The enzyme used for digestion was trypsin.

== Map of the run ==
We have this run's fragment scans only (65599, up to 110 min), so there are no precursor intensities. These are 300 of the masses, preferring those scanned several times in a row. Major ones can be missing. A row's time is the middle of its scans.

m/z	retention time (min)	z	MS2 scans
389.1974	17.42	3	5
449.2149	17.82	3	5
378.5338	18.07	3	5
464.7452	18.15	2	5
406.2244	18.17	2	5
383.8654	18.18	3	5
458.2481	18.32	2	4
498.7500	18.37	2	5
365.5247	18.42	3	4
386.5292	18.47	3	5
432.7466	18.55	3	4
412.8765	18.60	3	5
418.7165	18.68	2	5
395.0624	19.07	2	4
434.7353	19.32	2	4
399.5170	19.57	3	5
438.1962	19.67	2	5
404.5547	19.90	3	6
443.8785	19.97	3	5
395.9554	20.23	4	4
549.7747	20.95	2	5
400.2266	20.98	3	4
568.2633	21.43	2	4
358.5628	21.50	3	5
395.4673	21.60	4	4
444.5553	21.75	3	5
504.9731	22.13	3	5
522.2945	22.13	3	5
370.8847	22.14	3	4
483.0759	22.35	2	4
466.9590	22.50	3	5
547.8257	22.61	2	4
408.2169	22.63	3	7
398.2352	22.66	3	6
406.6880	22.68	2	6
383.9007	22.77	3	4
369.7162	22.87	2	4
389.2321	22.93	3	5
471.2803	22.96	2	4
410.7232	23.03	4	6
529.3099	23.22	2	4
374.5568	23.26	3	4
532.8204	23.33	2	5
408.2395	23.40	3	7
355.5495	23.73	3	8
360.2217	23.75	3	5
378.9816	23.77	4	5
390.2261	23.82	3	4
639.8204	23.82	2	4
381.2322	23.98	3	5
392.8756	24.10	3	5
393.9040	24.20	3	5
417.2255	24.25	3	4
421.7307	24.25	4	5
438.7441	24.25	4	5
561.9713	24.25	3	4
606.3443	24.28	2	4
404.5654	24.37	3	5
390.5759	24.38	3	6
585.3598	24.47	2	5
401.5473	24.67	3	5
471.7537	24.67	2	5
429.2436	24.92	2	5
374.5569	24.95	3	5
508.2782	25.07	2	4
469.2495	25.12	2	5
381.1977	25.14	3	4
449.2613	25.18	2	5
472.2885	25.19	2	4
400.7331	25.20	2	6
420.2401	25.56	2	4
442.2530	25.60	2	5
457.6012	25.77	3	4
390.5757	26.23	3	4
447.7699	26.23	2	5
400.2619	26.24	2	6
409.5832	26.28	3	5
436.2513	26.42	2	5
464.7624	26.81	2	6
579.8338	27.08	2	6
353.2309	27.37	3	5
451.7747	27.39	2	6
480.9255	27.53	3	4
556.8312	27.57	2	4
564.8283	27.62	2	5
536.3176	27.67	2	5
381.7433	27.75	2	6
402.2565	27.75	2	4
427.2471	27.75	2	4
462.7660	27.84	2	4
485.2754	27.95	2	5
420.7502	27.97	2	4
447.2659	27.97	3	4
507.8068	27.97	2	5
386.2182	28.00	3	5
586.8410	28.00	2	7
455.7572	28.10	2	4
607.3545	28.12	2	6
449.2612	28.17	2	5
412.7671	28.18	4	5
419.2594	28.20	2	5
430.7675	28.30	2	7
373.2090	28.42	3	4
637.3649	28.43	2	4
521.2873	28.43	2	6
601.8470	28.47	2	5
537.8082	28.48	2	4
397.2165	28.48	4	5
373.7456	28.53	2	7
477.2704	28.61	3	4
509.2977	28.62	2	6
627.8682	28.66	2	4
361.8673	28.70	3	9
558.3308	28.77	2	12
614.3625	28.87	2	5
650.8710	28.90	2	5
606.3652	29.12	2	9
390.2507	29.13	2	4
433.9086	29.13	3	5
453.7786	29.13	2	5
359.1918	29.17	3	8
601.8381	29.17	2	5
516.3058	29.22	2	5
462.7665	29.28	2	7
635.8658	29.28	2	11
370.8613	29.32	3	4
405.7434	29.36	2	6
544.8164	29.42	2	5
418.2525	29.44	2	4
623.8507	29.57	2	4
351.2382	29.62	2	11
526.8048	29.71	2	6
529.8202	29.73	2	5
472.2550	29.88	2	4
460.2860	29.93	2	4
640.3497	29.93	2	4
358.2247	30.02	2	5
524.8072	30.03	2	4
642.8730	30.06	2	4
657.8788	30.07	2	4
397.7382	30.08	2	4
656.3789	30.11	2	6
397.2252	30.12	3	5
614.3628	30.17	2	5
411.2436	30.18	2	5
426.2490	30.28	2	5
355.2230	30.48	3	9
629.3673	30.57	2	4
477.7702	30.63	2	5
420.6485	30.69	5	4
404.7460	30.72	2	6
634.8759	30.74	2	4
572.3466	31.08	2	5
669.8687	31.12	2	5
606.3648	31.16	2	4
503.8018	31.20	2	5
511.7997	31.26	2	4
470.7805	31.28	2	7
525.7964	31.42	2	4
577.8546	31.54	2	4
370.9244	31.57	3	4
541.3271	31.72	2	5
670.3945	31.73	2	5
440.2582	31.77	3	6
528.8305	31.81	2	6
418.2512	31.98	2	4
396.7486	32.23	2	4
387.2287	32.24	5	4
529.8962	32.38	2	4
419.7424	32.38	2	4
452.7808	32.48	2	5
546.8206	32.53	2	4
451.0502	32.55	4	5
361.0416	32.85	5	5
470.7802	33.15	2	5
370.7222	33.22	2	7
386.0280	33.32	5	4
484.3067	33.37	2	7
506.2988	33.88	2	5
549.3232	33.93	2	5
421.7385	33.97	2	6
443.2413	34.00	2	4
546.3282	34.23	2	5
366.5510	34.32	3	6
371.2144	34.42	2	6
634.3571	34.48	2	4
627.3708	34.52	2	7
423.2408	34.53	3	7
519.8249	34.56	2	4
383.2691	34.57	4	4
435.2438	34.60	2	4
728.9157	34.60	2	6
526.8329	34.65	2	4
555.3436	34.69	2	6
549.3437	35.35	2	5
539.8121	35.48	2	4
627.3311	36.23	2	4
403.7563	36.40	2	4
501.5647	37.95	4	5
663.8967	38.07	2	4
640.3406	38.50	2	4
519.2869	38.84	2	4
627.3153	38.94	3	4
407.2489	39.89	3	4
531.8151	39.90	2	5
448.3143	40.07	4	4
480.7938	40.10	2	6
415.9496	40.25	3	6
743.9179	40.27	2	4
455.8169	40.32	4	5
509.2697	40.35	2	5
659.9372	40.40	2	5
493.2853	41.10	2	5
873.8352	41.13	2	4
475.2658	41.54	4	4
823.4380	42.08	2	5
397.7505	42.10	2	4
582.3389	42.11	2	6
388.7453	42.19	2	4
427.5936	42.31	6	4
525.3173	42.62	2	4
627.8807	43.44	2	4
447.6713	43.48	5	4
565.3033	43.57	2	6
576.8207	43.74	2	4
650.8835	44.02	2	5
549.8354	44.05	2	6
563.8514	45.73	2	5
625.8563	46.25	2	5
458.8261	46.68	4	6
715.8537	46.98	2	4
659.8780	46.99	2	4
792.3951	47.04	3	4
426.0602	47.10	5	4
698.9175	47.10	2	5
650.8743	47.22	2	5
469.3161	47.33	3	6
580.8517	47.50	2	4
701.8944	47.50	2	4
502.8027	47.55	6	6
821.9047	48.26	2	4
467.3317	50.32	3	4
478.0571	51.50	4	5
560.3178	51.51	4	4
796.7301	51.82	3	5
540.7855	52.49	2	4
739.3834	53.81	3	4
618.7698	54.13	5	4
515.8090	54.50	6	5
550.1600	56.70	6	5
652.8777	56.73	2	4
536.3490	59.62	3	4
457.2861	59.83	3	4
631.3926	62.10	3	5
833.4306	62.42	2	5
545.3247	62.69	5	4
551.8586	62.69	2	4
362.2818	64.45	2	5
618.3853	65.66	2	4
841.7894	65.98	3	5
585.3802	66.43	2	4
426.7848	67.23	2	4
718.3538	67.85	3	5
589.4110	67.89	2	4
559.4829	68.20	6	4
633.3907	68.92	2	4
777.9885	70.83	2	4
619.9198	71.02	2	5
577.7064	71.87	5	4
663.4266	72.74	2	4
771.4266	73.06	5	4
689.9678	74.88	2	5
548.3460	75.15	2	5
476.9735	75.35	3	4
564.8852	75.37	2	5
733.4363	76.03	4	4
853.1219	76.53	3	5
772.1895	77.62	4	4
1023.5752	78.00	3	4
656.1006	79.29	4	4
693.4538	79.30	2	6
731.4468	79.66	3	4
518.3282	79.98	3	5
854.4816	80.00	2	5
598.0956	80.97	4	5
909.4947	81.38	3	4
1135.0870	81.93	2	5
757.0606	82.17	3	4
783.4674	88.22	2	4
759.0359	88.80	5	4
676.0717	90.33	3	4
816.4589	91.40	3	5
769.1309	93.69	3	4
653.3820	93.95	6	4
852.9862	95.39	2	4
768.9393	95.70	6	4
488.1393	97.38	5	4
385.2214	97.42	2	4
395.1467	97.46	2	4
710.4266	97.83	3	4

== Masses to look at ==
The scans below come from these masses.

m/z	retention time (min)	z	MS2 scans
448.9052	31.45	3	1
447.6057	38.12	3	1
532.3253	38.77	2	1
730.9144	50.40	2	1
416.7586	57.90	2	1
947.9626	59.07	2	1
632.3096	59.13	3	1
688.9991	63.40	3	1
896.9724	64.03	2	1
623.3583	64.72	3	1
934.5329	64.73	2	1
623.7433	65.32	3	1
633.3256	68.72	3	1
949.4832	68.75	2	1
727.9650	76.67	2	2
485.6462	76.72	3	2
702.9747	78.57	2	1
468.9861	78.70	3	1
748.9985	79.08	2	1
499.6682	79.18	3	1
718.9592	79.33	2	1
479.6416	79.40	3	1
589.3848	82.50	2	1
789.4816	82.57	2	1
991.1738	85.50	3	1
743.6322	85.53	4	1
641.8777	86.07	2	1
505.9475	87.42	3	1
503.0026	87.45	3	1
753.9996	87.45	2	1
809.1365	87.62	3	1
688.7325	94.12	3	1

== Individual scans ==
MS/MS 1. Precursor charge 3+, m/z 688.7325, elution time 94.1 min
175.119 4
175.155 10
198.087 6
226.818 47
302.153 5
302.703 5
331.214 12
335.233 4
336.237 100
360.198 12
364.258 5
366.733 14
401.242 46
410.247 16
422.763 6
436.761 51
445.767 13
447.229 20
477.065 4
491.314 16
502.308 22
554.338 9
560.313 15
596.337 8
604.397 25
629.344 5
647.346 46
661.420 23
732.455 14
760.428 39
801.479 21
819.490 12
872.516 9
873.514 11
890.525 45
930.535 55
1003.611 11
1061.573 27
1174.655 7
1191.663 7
What it could be:
1. [+304.2071]-SVLGASALMGLLSLSGQR (0.99)
Matched peaks: 175.119 is y1, 302.153 is int LMG, 360.198 is y3, 447.229 is y4, 491.314 is b2, 560.313 is y5, 604.397 is b3, 647.346 is y6, 661.420 is b4, 732.455 is b5, 760.428 is y7, 801.479 is b6-H2O, 819.490 is b6, 872.516 is b7-H2O, 873.514 is y8, 890.525 is b7, 930.535 is y9, 1003.611 is b8, 1061.573 is y10, 1174.655 is y11, 1191.663 is b10

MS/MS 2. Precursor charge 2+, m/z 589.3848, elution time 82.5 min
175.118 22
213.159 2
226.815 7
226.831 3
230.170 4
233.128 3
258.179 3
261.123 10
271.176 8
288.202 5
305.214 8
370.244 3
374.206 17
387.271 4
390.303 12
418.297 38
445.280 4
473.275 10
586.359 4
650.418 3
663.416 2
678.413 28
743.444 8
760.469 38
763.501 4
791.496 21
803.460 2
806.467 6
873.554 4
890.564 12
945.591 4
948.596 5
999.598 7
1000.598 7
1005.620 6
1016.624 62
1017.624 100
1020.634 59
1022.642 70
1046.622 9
What it could be:
1. [+304.2071]-LPYIVLR (0.99)
Matched peaks: 175.118 is y1, 271.176 is y2-NH3, 288.202 is y2, 305.214 is whole tag, 370.244 is y3-NH3, 374.206 is int PYI, 387.271 is y3, 390.303 is a1, 418.297 is b1, 473.275 is int PYIV, 586.359 is int PYIVL, 650.418 is a3, 663.416 is y5, 678.413 is b3, 743.444 is y6-NH3, 760.469 is y6, 763.501 is a4, 791.496 is b4, 890.564 is b5

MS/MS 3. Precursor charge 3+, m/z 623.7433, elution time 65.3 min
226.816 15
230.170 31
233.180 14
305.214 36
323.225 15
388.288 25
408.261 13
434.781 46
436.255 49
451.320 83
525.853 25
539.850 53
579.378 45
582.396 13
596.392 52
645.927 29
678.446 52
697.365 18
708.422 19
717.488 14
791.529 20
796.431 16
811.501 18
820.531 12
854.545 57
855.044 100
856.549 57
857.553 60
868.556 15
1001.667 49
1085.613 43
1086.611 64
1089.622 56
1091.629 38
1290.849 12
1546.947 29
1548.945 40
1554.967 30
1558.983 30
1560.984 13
What it could be:
1. [+304.2071]-MK[+304.2071]PLIVQK[+304.2071] (0.99)
Matched peaks: 305.214 is whole tag, 408.261 is a1, 434.781 is b2²⁺, 436.255 is b1, 451.320 is y1, 539.850 is b4²⁺, 579.378 is y2, 596.392 is b5²⁺, 645.927 is b6²⁺, 678.446 is y3, 717.488 is y7²⁺, 791.529 is y4, 868.556 is b2, 1001.667 is y6, 1290.849 is b6

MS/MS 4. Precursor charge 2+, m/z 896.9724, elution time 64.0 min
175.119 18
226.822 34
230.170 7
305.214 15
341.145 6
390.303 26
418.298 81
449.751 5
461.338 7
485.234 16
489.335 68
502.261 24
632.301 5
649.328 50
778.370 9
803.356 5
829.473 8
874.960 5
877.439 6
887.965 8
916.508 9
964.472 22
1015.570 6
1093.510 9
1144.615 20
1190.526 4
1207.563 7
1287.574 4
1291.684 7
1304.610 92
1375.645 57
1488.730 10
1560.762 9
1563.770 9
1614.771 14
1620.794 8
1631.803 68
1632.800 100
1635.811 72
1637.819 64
What it could be:
1. [+304.2071]-LAPNESVEFPTER (0.99)
Matched peaks: 175.119 is y1, 305.214 is whole tag, 341.145 is int PNE, 390.303 is a1, 418.298 is b1, 461.338 is a2, 485.234 is y4-NH3, 489.335 is b2, 502.261 is y4, 632.301 is y5-NH3, 649.328 is y5, 778.370 is y6, 829.473 is b5, 877.439 is y7, 887.965 is precursor-H2O²⁺, 916.508 is b6, 964.472 is y8, 1015.570 is b7, 1093.510 is y9, 1144.615 is b8, 1190.526 is y10-NH3, 1207.563 is y10, 1287.574 is y11-NH3, 1291.684 is b9, 1304.610 is y11, 1375.645 is y12

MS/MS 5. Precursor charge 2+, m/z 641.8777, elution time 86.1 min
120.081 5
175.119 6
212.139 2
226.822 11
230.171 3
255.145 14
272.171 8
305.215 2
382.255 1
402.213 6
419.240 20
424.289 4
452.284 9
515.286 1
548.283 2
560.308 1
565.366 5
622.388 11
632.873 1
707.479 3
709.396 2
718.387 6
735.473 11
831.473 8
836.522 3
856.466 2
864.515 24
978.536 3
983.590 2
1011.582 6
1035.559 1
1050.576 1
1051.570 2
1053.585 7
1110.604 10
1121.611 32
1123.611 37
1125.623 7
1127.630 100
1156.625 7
What it could be:
1. [+304.2071]-FLGLEFPR (0.99)
Matched peaks: 120.081 is imm(F), 175.119 is y1, 255.145 is y2-NH3, 272.171 is y2, 305.215 is whole tag, 402.213 is y3-NH3, 419.240 is y3, 424.289 is a1, 452.284 is b1, 548.283 is y4, 565.366 is b2, 622.388 is b3, 632.873 is precursor-H2O²⁺, 707.479 is a4, 718.387 is y6, 735.473 is b4, 831.473 is y7, 836.522 is a5, 864.515 is b5, 983.590 is a6, 1011.582 is b6

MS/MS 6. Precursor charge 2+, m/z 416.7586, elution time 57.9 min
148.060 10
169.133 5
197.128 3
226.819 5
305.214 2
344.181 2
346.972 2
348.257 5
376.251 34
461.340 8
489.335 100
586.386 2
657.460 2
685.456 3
What it could be: no peptide assigned

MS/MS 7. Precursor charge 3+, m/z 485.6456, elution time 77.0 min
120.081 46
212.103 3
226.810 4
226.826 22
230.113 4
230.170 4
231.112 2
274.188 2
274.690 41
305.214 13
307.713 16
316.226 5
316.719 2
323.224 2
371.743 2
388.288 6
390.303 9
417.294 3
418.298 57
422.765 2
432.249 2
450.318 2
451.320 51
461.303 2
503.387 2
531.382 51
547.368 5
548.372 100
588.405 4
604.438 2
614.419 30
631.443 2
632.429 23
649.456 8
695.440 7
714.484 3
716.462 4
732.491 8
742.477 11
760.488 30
What it could be:
1. [+304.2071]-LLTQFPK[+304.2071] (0.99)
Matched peaks: 120.081 is imm(F), 212.103 is int TQ-H2O, 230.113 is int TQ, 274.690 is y2²⁺, 305.214 is whole tag, 390.303 is a1, 418.298 is b1, 451.320 is y1, 503.387 is a2, 531.382 is b2, 548.372 is y2, 604.438 is a3, 614.419 is b3-H2O, 632.429 is b3, 695.440 is y3, 732.491 is a4, 742.477 is b4-H2O, 760.488 is b4

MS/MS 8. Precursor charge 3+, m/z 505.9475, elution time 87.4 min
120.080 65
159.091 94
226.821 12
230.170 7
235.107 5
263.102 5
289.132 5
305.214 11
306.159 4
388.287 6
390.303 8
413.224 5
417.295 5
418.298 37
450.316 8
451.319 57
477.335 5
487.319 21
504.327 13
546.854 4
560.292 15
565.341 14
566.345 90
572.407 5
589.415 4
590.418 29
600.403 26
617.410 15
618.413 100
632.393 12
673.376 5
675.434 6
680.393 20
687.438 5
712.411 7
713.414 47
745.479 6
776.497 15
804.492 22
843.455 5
What it could be:
1. [+304.2071]-LFDYLFTHR (0.99)
Matched peaks: 120.080 is imm(F), 305.214 is whole tag, 390.303 is a1, 413.224 is y3, 418.298 is b1, 560.292 is y4, 673.376 is y5, 680.393 is b3, 843.455 is b4

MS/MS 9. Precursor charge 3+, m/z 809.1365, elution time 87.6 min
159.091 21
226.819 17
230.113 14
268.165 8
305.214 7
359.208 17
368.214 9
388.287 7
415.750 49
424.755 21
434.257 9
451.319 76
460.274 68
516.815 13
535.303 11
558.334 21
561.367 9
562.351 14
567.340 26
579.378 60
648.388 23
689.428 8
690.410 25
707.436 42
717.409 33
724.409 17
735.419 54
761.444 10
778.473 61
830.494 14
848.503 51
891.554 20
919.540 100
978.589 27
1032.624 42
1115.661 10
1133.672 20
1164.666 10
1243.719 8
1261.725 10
What it could be:
1. [+304.2071]-ETLSLALTQWSLAQQK[+304.2071] (0.99)
Matched peaks: 159.091 is imm(W), 230.113 is int TQ, 305.214 is whole tag, 434.257 is b1, 451.319 is y1, 535.303 is b2, 561.367 is y2-H2O, 562.351 is y2-NH3, 579.378 is y2, 648.388 is b3, 689.428 is y3-H2O, 690.410 is y3-NH3, 707.436 is y3, 717.409 is b4-H2O, 735.419 is b4, 761.444 is y4-NH3, 778.473 is y4, 830.494 is b5-H2O, 848.503 is b5, 891.554 is y5, 919.540 is b6, 978.589 is y6, 1032.624 is b7, 1115.661 is b8-H2O, 1133.672 is b8, 1164.666 is y7, 1243.719 is b9-H2O, 1261.725 is b9

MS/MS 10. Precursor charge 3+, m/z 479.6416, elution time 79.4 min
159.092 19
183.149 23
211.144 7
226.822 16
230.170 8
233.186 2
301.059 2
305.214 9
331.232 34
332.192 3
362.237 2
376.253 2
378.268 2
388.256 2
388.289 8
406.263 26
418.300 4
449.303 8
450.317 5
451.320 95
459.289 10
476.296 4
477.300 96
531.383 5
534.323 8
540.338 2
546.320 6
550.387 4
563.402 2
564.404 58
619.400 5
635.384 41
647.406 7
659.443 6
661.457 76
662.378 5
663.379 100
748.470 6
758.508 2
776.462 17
What it could be:
1. [+304.2071]-TAWIPLK[+304.2071] (0.99)
Matched peaks: 159.092 is imm(W), 183.149 is int IP-CO, 211.144 is int IP, 305.214 is whole tag, 331.232 is y3²⁺, 378.268 is a1, 406.263 is b1, 449.303 is a2, 451.320 is y1, 459.289 is b2-H2O, 477.300 is b2, 564.404 is y2, 635.384 is a3, 661.457 is y3, 663.379 is b3, 748.470 is a4, 776.462 is b4

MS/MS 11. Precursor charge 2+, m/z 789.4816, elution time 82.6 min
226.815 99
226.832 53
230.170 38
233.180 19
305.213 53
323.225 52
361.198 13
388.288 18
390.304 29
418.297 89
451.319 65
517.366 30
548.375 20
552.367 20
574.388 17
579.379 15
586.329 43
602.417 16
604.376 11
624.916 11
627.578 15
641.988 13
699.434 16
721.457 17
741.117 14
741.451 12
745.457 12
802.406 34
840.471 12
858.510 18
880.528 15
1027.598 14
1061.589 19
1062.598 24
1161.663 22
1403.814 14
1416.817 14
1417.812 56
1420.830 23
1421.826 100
What it could be:
1. [+304.2071]-LVGFGTFTK[+304.2071] (0.99)
Matched peaks: 305.213 is whole tag, 390.304 is a1, 418.297 is b1, 451.319 is y1, 517.366 is b2, 552.367 is y2, 574.388 is b3, 699.434 is y3, 721.457 is b4, 840.471 is y5-NH3, 1061.589 is y7, 1062.598 is y7 M+1

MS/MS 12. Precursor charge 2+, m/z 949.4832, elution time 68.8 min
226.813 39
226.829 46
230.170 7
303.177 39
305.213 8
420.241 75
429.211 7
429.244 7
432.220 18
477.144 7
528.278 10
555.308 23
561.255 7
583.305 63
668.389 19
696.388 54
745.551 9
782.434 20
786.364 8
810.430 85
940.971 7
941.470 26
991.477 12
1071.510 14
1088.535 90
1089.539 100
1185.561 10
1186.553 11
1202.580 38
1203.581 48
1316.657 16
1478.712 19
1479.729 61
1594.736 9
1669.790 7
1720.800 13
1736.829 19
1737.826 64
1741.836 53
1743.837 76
What it could be:
1. [+304.2071]-DYINPPSFVEEQR (0.99)
Matched peaks: 303.177 is y2, 305.213 is whole tag, 420.241 is b1, 429.211 is int PPSF, 432.220 is y3, 528.278 is int PPSFV, 555.308 is a2, 583.305 is b2, 668.389 is a3, 696.388 is b3, 782.434 is a4, 810.430 is b4, 940.971 is precursor-NH3²⁺, 991.477 is y8, 1071.510 is y9-NH3, 1088.535 is y9, 1089.539 is y9 M+1, 1185.561 is y10-NH3, 1202.580 is y10, 1203.581 is y10 M+1, 1478.712 is y12

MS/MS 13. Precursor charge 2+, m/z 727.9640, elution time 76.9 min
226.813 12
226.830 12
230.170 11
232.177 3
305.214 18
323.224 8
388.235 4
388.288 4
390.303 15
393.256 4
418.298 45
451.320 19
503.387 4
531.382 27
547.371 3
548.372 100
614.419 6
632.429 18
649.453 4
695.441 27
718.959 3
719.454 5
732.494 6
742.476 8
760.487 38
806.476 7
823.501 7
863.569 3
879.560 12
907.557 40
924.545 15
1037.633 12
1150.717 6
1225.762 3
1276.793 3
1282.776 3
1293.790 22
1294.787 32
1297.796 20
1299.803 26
Same neutral mass as scan 7, in a different charge state and at about the same time. Recurring here: scan 7's b1, b2, b3, b4, y1, y2 and y3.
What it could be:
1. [+304.2071]-LLTQFPK[+304.2071] (0.99)
Matched peaks: 305.214 is whole tag, 390.303 is a1, 418.298 is b1, 451.320 is y1, 503.387 is a2, 531.382 is b2, 548.372 is y2, 614.419 is b3-H2O, 632.429 is b3, 695.441 is y3, 718.959 is precursor-H2O²⁺, 719.454 is precursor-NH3²⁺, 732.494 is a4, 742.476 is b4-H2O, 760.487 is b4, 806.476 is y4-NH3, 823.501 is y4, 879.560 is a5, 907.557 is b5, 924.545 is y5, 1037.633 is y6

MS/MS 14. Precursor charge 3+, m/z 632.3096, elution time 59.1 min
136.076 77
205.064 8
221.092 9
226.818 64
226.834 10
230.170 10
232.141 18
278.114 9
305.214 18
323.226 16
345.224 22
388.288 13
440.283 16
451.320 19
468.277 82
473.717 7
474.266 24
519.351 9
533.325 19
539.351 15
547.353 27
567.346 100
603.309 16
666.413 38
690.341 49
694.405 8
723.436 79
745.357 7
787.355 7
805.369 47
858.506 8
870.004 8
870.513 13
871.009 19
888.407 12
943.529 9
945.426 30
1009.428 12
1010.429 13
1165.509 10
What it could be:
1. [+304.2071]-YVVGYGM[+15.9949]DSEELGR (0.50)
2. [+304.2071]-YVVGYGM[+15.9949]DSEEIGR (0.50)
Matched peaks for the first candidate: 136.076 is imm(Y), 205.064 is int GM[+15.9949], 221.092 is int GY, 232.141 is y2, 278.114 is int GYG, 305.214 is whole tag, 345.224 is y3, 440.283 is a1, 468.277 is b1, 474.266 is y4, 539.351 is a2, 567.346 is b2, 603.309 is y5, 666.413 is b3, 690.341 is y6, 723.436 is b4, 787.355 is y7-H2O, 805.369 is y7, 888.407 is y8-CH4SO, 943.529 is b6, 945.426 is y9-CH4SO, 1009.428 is y9, 1010.429 is y9 M+1, 1165.509 is y11-CH4SO

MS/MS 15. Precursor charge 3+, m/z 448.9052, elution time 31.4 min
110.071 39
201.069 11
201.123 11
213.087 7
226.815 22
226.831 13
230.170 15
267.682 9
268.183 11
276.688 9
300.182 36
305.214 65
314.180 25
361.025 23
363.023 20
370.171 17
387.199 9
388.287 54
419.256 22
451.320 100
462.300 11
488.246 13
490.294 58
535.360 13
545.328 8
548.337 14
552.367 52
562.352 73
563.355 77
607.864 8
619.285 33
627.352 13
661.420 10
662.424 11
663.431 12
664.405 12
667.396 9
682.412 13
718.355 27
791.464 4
What it could be:
1. [+304.2071]-NAHVMTPDR (0.99)
Matched peaks: 110.071 is imm(H), 305.214 is whole tag, 314.180 is b3²⁺, 370.171 is y3-NH3, 387.199 is y3, 419.256 is b1, 462.300 is a2, 488.246 is y4, 490.294 is b2, 619.285 is y5, 627.352 is b3, 718.355 is y6

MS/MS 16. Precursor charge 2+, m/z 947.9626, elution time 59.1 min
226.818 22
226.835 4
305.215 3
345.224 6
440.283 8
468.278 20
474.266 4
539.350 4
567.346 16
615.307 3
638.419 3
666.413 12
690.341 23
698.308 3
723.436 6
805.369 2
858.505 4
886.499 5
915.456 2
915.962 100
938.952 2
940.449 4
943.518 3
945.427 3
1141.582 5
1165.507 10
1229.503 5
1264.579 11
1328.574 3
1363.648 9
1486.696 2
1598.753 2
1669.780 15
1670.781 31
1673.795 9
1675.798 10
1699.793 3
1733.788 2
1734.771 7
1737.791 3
What it could be:
1. [+304.2071]-YVVGYGM[+15.9949]DSEELGR (0.50)
2. [+304.2071]-YVVGYGM[+15.9949]DSEEIGR (0.50)
Matched peaks for the first candidate: 305.215 is whole tag, 345.224 is y3, 440.283 is a1, 468.278 is b1, 474.266 is y4, 539.350 is a2, 567.346 is b2, 638.419 is a3, 666.413 is b3, 690.341 is y6, 723.436 is b4, 805.369 is y7, 858.505 is a5, 886.499 is b5, 915.962 is precursor-CH4SO²⁺, 938.952 is precursor-H2O²⁺, 943.518 is b6, 945.427 is y9-CH4SO, 1141.582 is b8-CH4SO, 1165.507 is y11-CH4SO, 1229.503 is y11, 1264.579 is y12-CH4SO, 1328.574 is y12, 1363.648 is y13-CH4SO, 1486.696 is b11-CH4SO

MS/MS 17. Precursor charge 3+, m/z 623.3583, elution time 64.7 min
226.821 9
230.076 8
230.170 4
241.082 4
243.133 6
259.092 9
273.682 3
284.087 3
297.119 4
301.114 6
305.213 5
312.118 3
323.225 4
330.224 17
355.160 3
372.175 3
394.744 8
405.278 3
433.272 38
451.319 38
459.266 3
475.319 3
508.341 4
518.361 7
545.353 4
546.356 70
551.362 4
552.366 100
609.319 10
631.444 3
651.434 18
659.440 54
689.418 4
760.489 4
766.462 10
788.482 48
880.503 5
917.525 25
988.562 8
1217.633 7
What it could be:
1. [+304.2071]-QILEEANDVTK[+304.2071] (0.99)
Matched peaks: 230.076 is int ND, 241.082 is int EE-H2O, 243.133 is int LE, 259.092 is int EE, 301.114 is int AND, 305.213 is whole tag, 372.175 is int LEE, 405.278 is a1, 433.272 is b1, 451.319 is y1, 518.361 is a2, 546.356 is b2, 552.366 is y2, 631.444 is a3, 651.434 is y3, 659.440 is b3, 760.489 is a4, 766.462 is y4, 788.482 is b4, 880.503 is y5, 917.525 is b5, 988.562 is b6, 1217.633 is b8

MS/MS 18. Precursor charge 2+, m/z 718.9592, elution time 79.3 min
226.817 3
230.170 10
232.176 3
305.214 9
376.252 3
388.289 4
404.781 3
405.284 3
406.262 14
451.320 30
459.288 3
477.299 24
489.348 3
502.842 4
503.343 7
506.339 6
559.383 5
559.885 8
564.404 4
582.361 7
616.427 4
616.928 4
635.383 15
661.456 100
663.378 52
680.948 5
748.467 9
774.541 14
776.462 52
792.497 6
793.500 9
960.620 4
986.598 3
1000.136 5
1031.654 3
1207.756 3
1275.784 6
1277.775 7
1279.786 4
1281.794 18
The same neutral mass as scan 10, at another charge and at about the same time. Shared peaks include that scan's b1, b2, b3, b4, y1, y2 and y3.
What it could be:
1. [+304.2071]-TAWIPLK[+304.2071] (0.99)
Matched peaks: 305.214 is whole tag, 406.262 is b1, 451.320 is y1, 459.288 is b2-H2O, 477.299 is b2, 564.404 is y2, 635.383 is a3, 661.456 is y3, 663.378 is b3, 748.467 is a4, 774.541 is y4, 776.462 is b4, 960.620 is y5, 986.598 is b6, 1031.654 is y6

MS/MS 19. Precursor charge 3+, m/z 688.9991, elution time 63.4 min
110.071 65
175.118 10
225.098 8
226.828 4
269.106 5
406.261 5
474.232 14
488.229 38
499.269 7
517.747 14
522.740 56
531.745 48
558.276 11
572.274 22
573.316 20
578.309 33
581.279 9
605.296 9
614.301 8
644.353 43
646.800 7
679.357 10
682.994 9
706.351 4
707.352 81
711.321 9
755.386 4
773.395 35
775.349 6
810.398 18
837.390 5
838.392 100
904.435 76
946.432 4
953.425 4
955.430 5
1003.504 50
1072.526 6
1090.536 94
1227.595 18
What it could be:
1. [+304.2071]-TGDEMHSVMEAGPMLR (0.99)
Matched peaks: 110.071 is imm(H), 175.118 is y1, 225.098 is int HS, 269.106 is int MH, 406.261 is b1, 488.229 is b6²⁺, 499.269 is y4-NH3, 522.740 is b7-H2O²⁺, 531.745 is b7²⁺, 572.274 is b8-H2O²⁺, 573.316 is y5, 578.309 is b3, 581.279 is b8²⁺, 605.296 is y11-H2O²⁺, 614.301 is y11²⁺, 644.353 is y6, 646.800 is b9²⁺, 679.357 is a4, 682.994 is precursor-H2O³⁺, 707.352 is b4, 711.321 is b10²⁺, 755.386 is y7-H2O, 773.395 is y7, 775.349 is b12²⁺, 810.398 is a5, 838.392 is b5, 904.435 is y8, 1003.504 is y9, 1072.526 is y10-H2O, 1090.536 is y10, 1227.595 is y11

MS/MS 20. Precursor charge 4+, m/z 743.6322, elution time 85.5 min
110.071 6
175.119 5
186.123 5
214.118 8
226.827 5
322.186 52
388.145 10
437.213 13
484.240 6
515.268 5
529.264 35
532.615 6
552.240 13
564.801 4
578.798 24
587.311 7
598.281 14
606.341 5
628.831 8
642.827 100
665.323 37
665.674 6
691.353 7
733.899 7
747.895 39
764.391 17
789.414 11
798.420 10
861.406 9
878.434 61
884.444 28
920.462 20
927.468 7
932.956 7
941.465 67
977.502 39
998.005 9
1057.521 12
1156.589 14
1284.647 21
What it could be:
1. [+304.2071]-TAEGGAEHVQPITGDNIVNVLDDFR (0.99)
Matched peaks: 110.071 is imm(H), 175.119 is y1, 186.123 is int VN-CO, 214.118 is int VN, 322.186 is y2, 388.145 is int TGDN, 437.213 is y3, 484.240 is int PITGD, 529.264 is b8²⁺, 552.240 is y4, 578.798 is b9²⁺, 598.281 is int PITGDN, 606.341 is b3, 642.827 is b10²⁺, 665.323 is y5, 691.353 is b11²⁺, 747.895 is b12²⁺, 764.391 is y6, 789.414 is b13-H2O²⁺, 798.420 is b13²⁺, 861.406 is y7-NH3, 878.434 is y7, 884.444 is b15²⁺, 920.462 is b7, 932.956 is b16-NH3²⁺, 941.465 is b16²⁺, 977.502 is y8, 998.005 is b17²⁺, 1057.521 is b8, 1156.589 is b9, 1284.647 is b10

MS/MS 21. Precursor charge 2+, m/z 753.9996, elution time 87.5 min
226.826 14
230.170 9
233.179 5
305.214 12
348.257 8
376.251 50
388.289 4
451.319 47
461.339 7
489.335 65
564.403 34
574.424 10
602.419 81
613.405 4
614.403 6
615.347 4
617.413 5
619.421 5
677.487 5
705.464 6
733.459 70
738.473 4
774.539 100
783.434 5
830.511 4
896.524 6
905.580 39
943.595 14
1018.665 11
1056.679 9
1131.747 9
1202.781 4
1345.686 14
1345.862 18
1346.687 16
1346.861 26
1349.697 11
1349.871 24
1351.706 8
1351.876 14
What it could be:
1. [+304.2071]-ALIMPILK[+304.2071] (0.99)
Matched peaks: 305.214 is whole tag, 348.257 is a1, 376.251 is b1, 451.319 is y1, 461.339 is a2, 489.335 is b2, 564.403 is y2, 574.424 is a3, 602.419 is b3, 677.487 is y3, 705.464 is a4, 733.459 is b4, 774.539 is y4, 830.511 is b5, 905.580 is y5, 943.595 is b6, 1018.665 is y6, 1056.679 is b7, 1131.747 is y7

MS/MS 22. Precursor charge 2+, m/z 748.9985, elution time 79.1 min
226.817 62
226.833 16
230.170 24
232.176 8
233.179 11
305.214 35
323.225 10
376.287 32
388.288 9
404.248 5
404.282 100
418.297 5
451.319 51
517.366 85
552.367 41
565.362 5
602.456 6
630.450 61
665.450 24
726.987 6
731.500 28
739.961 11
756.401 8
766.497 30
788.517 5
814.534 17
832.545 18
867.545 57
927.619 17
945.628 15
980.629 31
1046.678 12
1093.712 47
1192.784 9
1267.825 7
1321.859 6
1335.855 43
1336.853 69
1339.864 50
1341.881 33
What it could be:
1. [+304.2071]-VLITTLTK[+304.2071] (0.99)
Matched peaks: 305.214 is whole tag, 376.287 is a1, 404.282 is b1, 451.319 is y1, 517.366 is b2, 552.367 is y2, 602.456 is a3, 630.450 is b3, 665.450 is y3, 731.500 is b4, 766.497 is y4, 814.534 is b5-H2O, 832.545 is b5, 867.545 is y5, 927.619 is b6-H2O, 945.628 is b6, 980.629 is y6, 1046.678 is b7, 1093.712 is y7

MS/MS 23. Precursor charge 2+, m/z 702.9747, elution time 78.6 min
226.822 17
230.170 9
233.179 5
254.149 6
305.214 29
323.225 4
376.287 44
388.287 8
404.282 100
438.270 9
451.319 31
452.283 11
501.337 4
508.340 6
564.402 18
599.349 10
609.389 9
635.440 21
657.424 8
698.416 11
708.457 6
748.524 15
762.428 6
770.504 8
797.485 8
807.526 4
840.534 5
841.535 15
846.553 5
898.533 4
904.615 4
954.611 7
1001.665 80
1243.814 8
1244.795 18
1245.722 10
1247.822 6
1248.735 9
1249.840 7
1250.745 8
What it could be:
1. [+304.2071]-VPGVLALK[+304.2071] (0.99)
Matched peaks: 254.149 is int PGV, 305.214 is whole tag, 376.287 is a1, 404.282 is b1, 438.270 is int PGVLA, 451.319 is y1, 501.337 is b2, 564.402 is y2, 635.440 is y3, 657.424 is b4, 748.524 is y4, 770.504 is b5, 904.615 is y6, 1001.665 is y7

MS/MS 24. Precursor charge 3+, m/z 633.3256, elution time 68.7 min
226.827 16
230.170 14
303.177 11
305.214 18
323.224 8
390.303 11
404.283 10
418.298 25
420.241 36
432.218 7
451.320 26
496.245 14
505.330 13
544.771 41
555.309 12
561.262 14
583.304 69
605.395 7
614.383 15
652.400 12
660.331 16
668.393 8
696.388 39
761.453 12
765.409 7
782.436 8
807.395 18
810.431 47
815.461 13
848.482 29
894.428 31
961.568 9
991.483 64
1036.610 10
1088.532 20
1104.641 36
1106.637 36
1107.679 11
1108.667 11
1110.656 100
The same neutral mass as scan 12, at another charge and at about the same time. The peaks in common include scan 12's b1, b2, b3, b4, y2, y3, y8 and y9.
What it could be:
1. [+304.2071]-DYINPPSFVEEQR (0.99)
Matched peaks: 303.177 is y2, 305.214 is whole tag, 420.241 is b1, 432.218 is y3, 496.245 is y8²⁺, 544.771 is y9²⁺, 555.309 is a2, 561.262 is y4, 583.304 is b2, 660.331 is y5, 668.393 is a3, 696.388 is b3, 782.436 is a4, 807.395 is y6, 810.431 is b4, 894.428 is y7, 991.483 is y8, 1088.532 is y9

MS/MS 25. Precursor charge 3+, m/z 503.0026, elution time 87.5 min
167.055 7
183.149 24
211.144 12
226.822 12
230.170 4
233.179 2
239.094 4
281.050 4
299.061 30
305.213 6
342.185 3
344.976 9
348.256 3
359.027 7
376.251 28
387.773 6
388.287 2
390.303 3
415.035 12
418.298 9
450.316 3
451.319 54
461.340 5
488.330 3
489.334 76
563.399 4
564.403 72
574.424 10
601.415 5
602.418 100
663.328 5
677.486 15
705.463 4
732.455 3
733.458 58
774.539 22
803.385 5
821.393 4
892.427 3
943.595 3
The same neutral mass as scan 21, at another charge and at about the same time. Recurring here: that scan's b2, b3, b4, b6, y1, y2, y3 and y4.
What it could be:
1. [+304.2071]-ALIMPILK[+304.2071] (0.99)
Matched peaks: 183.149 is int PI-CO, 211.144 is int PI, 305.213 is whole tag, 342.185 is int IMP, 348.256 is a1, 376.251 is b1, 387.773 is y4²⁺, 451.319 is y1, 461.340 is a2, 489.334 is b2, 564.403 is y2, 574.424 is a3, 602.418 is b3, 677.486 is y3, 705.463 is a4, 733.458 is b4, 774.539 is y4, 943.595 is b6

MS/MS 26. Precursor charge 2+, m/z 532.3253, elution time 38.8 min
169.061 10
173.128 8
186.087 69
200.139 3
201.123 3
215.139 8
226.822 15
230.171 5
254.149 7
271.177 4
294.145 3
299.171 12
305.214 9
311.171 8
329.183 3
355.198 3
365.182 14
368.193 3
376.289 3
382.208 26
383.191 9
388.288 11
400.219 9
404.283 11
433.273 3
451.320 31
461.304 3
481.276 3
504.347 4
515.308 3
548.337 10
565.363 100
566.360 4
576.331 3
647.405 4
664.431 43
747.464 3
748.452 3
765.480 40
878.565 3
What it could be:
1. ANITVNK[+304.2071] (0.99)
Matched peaks: 169.061 is b2-NH3, 173.128 is int TV-CO, 186.087 is b2, 201.123 is int TV, 215.139 is int IT, 271.177 is a3, 299.171 is b3, 305.214 is whole tag, 311.171 is int NIT-H2O, 329.183 is int NIT, 382.208 is b4-H2O, 383.191 is b4-NH3, 400.219 is b4, 451.320 is y1, 481.276 is b5-H2O, 548.337 is y2-NH3, 565.363 is y2, 647.405 is y3-NH3, 664.431 is y3, 747.464 is y4-H2O, 748.452 is y4-NH3, 765.480 is y4, 878.565 is y5

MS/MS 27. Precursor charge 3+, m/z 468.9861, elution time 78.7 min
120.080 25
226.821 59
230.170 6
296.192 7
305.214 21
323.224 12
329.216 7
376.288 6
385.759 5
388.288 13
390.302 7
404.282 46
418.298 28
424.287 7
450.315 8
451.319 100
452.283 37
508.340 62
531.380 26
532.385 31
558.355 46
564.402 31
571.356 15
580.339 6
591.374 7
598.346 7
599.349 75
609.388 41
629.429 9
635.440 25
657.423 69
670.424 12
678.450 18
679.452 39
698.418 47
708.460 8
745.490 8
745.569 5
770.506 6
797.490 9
The same neutral mass as scan 23, in a different charge state and at about the same time. Recurring here: that scan's b1, b4, b5, y1, y2 and y3.
What it could be:
1. [+304.2071]-VPGVLALK[+304.2071] (0.99)
Matched peaks: 305.214 is whole tag, 376.288 is a1, 404.282 is b1, 451.319 is y1, 558.355 is b3, 564.402 is y2, 629.429 is a4, 635.440 is y3, 657.423 is b4, 770.506 is b5

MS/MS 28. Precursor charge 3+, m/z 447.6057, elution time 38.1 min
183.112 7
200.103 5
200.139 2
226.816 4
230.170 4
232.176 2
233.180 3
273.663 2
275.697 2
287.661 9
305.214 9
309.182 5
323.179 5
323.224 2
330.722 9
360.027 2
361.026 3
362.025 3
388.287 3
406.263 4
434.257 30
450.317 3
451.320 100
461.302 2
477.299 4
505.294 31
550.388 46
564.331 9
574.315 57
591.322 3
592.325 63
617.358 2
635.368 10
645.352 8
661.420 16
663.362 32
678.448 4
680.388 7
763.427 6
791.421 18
What it could be:
1. [+304.2071]-EASAQVK[+304.2071] (0.99)
Matched peaks: 200.103 is int AQ, 275.697 is y2²⁺, 305.214 is whole tag, 406.263 is a1, 434.257 is b1, 451.320 is y1, 477.299 is a2, 505.294 is b2, 550.388 is y2, 564.331 is a3, 574.315 is b3-H2O, 592.325 is b3, 635.368 is a4, 645.352 is b4-H2O, 661.420 is y3-NH3, 663.362 is b4, 678.448 is y3, 763.427 is a5, 791.421 is b5

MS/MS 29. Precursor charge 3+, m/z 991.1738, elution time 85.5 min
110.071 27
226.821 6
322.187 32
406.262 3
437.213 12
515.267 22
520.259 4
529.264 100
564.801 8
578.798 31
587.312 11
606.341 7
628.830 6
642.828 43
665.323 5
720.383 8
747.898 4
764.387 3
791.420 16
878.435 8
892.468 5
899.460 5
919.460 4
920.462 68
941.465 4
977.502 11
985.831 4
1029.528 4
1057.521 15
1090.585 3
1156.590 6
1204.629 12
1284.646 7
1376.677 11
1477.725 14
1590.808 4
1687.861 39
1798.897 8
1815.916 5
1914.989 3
The same neutral mass as scan 20, in a different charge state and at about the same time. The peaks in common include scan 20's b12²⁺, b16²⁺, y2, y3, y5, y6, y7 and y8.
What it could be:
1. [+304.2071]-TAEGGAEHVQPITGDNIVNVLDDFR (0.99)
Matched peaks: 110.071 is imm(H), 322.187 is y2, 406.262 is b1, 437.213 is y3, 520.259 is b8-H2O²⁺, 529.264 is b8²⁺, 578.798 is b9²⁺, 606.341 is b3, 642.828 is b10²⁺, 665.323 is y5, 720.383 is b5, 747.898 is b12²⁺, 764.387 is y6, 791.420 is b6, 878.435 is y7, 892.468 is a7, 899.460 is y16-H2O²⁺, 920.462 is b7, 941.465 is b16²⁺, 977.502 is y8, 1029.528 is a8, 1057.521 is b8, 1090.585 is y9, 1156.590 is b9, 1204.629 is y10, 1284.646 is b10, 1376.677 is y12, 1477.725 is y13, 1590.808 is y14, 1687.861 is y15, 1798.897 is y16-NH3, 1815.916 is y16, 1914.989 is y17

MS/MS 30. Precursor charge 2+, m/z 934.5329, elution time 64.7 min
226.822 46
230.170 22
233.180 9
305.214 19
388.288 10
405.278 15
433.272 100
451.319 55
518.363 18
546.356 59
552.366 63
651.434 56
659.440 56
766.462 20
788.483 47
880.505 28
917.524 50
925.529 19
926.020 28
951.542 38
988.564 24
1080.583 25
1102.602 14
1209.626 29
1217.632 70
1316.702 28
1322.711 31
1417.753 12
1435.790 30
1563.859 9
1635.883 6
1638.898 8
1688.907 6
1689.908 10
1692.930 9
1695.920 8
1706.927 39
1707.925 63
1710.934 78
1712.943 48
The same neutral mass as scan 17, at another charge and at about the same time. Recurring here: that scan's b5, b6, b8, y1, y2, y3, y4 and y5.
What it could be:
1. [+304.2071]-QILEEANDVTK[+304.2071] (0.99)
Matched peaks: 305.214 is whole tag, 405.278 is a1, 433.272 is b1, 451.319 is y1, 518.363 is a2, 546.356 is b2, 552.366 is y2, 651.434 is y3, 659.440 is b3, 766.462 is y4, 788.483 is b4, 880.505 is y5, 917.524 is b5, 925.529 is precursor-H2O²⁺, 926.020 is precursor-NH3²⁺, 951.542 is y6, 988.564 is b6, 1080.583 is y7, 1102.602 is b7, 1209.626 is y8, 1217.632 is b8, 1316.702 is b9, 1322.711 is y9, 1417.753 is b10, 1435.790 is y10

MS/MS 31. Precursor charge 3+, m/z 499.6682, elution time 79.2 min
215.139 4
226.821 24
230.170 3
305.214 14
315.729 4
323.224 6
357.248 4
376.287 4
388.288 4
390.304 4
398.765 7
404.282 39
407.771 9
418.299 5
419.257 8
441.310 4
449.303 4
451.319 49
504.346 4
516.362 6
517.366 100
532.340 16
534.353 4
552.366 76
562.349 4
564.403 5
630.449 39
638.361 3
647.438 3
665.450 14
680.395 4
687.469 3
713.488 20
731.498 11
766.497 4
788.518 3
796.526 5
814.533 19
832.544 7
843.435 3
Same neutral mass as scan 22, in a different charge state and at about the same time. Shared peaks include that scan's b2, b3, b4, b5, y1, y2, y3 and y4.
What it could be:
1. [+304.2071]-VLITTLTK[+304.2071] (0.99)
Matched peaks: 215.139 is int IT, 305.214 is whole tag, 376.287 is a1, 404.282 is b1, 451.319 is y1, 517.366 is b2, 534.353 is y2-H2O, 552.366 is y2, 630.449 is b3, 647.438 is y3-H2O, 665.450 is y3, 713.488 is b4-H2O, 731.498 is b4, 766.497 is y4, 814.533 is b5-H2O, 832.544 is b5

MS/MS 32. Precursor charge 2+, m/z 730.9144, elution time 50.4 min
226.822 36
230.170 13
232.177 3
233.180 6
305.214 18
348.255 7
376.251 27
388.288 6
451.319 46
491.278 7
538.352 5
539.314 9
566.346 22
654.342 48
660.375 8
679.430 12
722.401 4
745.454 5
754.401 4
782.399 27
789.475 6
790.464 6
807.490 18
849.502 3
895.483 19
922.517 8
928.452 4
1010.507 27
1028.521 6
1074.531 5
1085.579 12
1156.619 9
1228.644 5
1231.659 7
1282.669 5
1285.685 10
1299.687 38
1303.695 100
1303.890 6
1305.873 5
What it could be:
1. [+304.2071]-AYDQIDK[+304.2071] (0.99)
Matched peaks: 305.214 is whole tag, 348.255 is a1, 376.251 is b1, 451.319 is y1, 539.314 is b2, 566.346 is y2, 654.342 is b3, 679.430 is y3, 722.401 is precursor-NH3²⁺, 754.401 is a4, 782.399 is b4, 789.475 is y4-H2O, 790.464 is y4-NH3, 807.490 is y4, 895.483 is b5, 922.517 is y5, 1010.507 is b6, 1085.579 is y6

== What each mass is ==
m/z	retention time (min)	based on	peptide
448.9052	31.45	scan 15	[+304.2071]-NAHVMTPDR
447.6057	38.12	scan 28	[+304.2071]-EASAQVK[+304.2071]
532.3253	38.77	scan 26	ANITVNK[+304.2071]
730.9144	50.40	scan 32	[+304.2071]-AYDQIDK[+304.2071]
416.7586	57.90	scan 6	unlabelled
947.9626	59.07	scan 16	[+304.2071]-YVVGYGM[+15.9949]DSEELGR (I or L uncertain)
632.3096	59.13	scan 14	[+304.2071]-YVVGYGM[+15.9949]DSEELGR (I or L uncertain)
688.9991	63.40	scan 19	[+304.2071]-TGDEMHSVMEAGPMLR
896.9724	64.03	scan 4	[+304.2071]-LAPNESVEFPTER
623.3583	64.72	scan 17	[+304.2071]-QILEEANDVTK[+304.2071]
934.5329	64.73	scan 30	[+304.2071]-QILEEANDVTK[+304.2071]
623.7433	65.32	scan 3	[+304.2071]-MK[+304.2071]PLIVQK[+304.2071]
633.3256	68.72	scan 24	[+304.2071]-DYINPPSFVEEQR
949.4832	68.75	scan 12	[+304.2071]-DYINPPSFVEEQR
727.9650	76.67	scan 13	[+304.2071]-LLTQFPK[+304.2071]
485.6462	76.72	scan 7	[+304.2071]-LLTQFPK[+304.2071]
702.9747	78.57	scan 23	[+304.2071]-VPGVLALK[+304.2071]
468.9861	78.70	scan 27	[+304.2071]-VPGVLALK[+304.2071]
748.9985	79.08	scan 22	[+304.2071]-VLITTLTK[+304.2071]
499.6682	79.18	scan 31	[+304.2071]-VLITTLTK[+304.2071]
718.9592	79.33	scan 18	[+304.2071]-TAWIPLK[+304.2071]
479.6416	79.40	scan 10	[+304.2071]-TAWIPLK[+304.2071]
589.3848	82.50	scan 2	[+304.2071]-LPYIVLR
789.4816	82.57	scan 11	[+304.2071]-LVGFGTFTK[+304.2071]
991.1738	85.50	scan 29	[+304.2071]-TAEGGAEHVQPITGDNIVNVLDDFR
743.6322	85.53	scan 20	[+304.2071]-TAEGGAEHVQPITGDNIVNVLDDFR
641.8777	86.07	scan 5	[+304.2071]-FLGLEFPR
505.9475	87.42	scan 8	[+304.2071]-LFDYLFTHR
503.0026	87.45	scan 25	[+304.2071]-ALIMPILK[+304.2071]
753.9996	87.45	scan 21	[+304.2071]-ALIMPILK[+304.2071]
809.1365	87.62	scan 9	[+304.2071]-ETLSLALTQWSLAQQK[+304.2071]
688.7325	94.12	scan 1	[+304.2071]-SVLGASALMGLLSLSGQR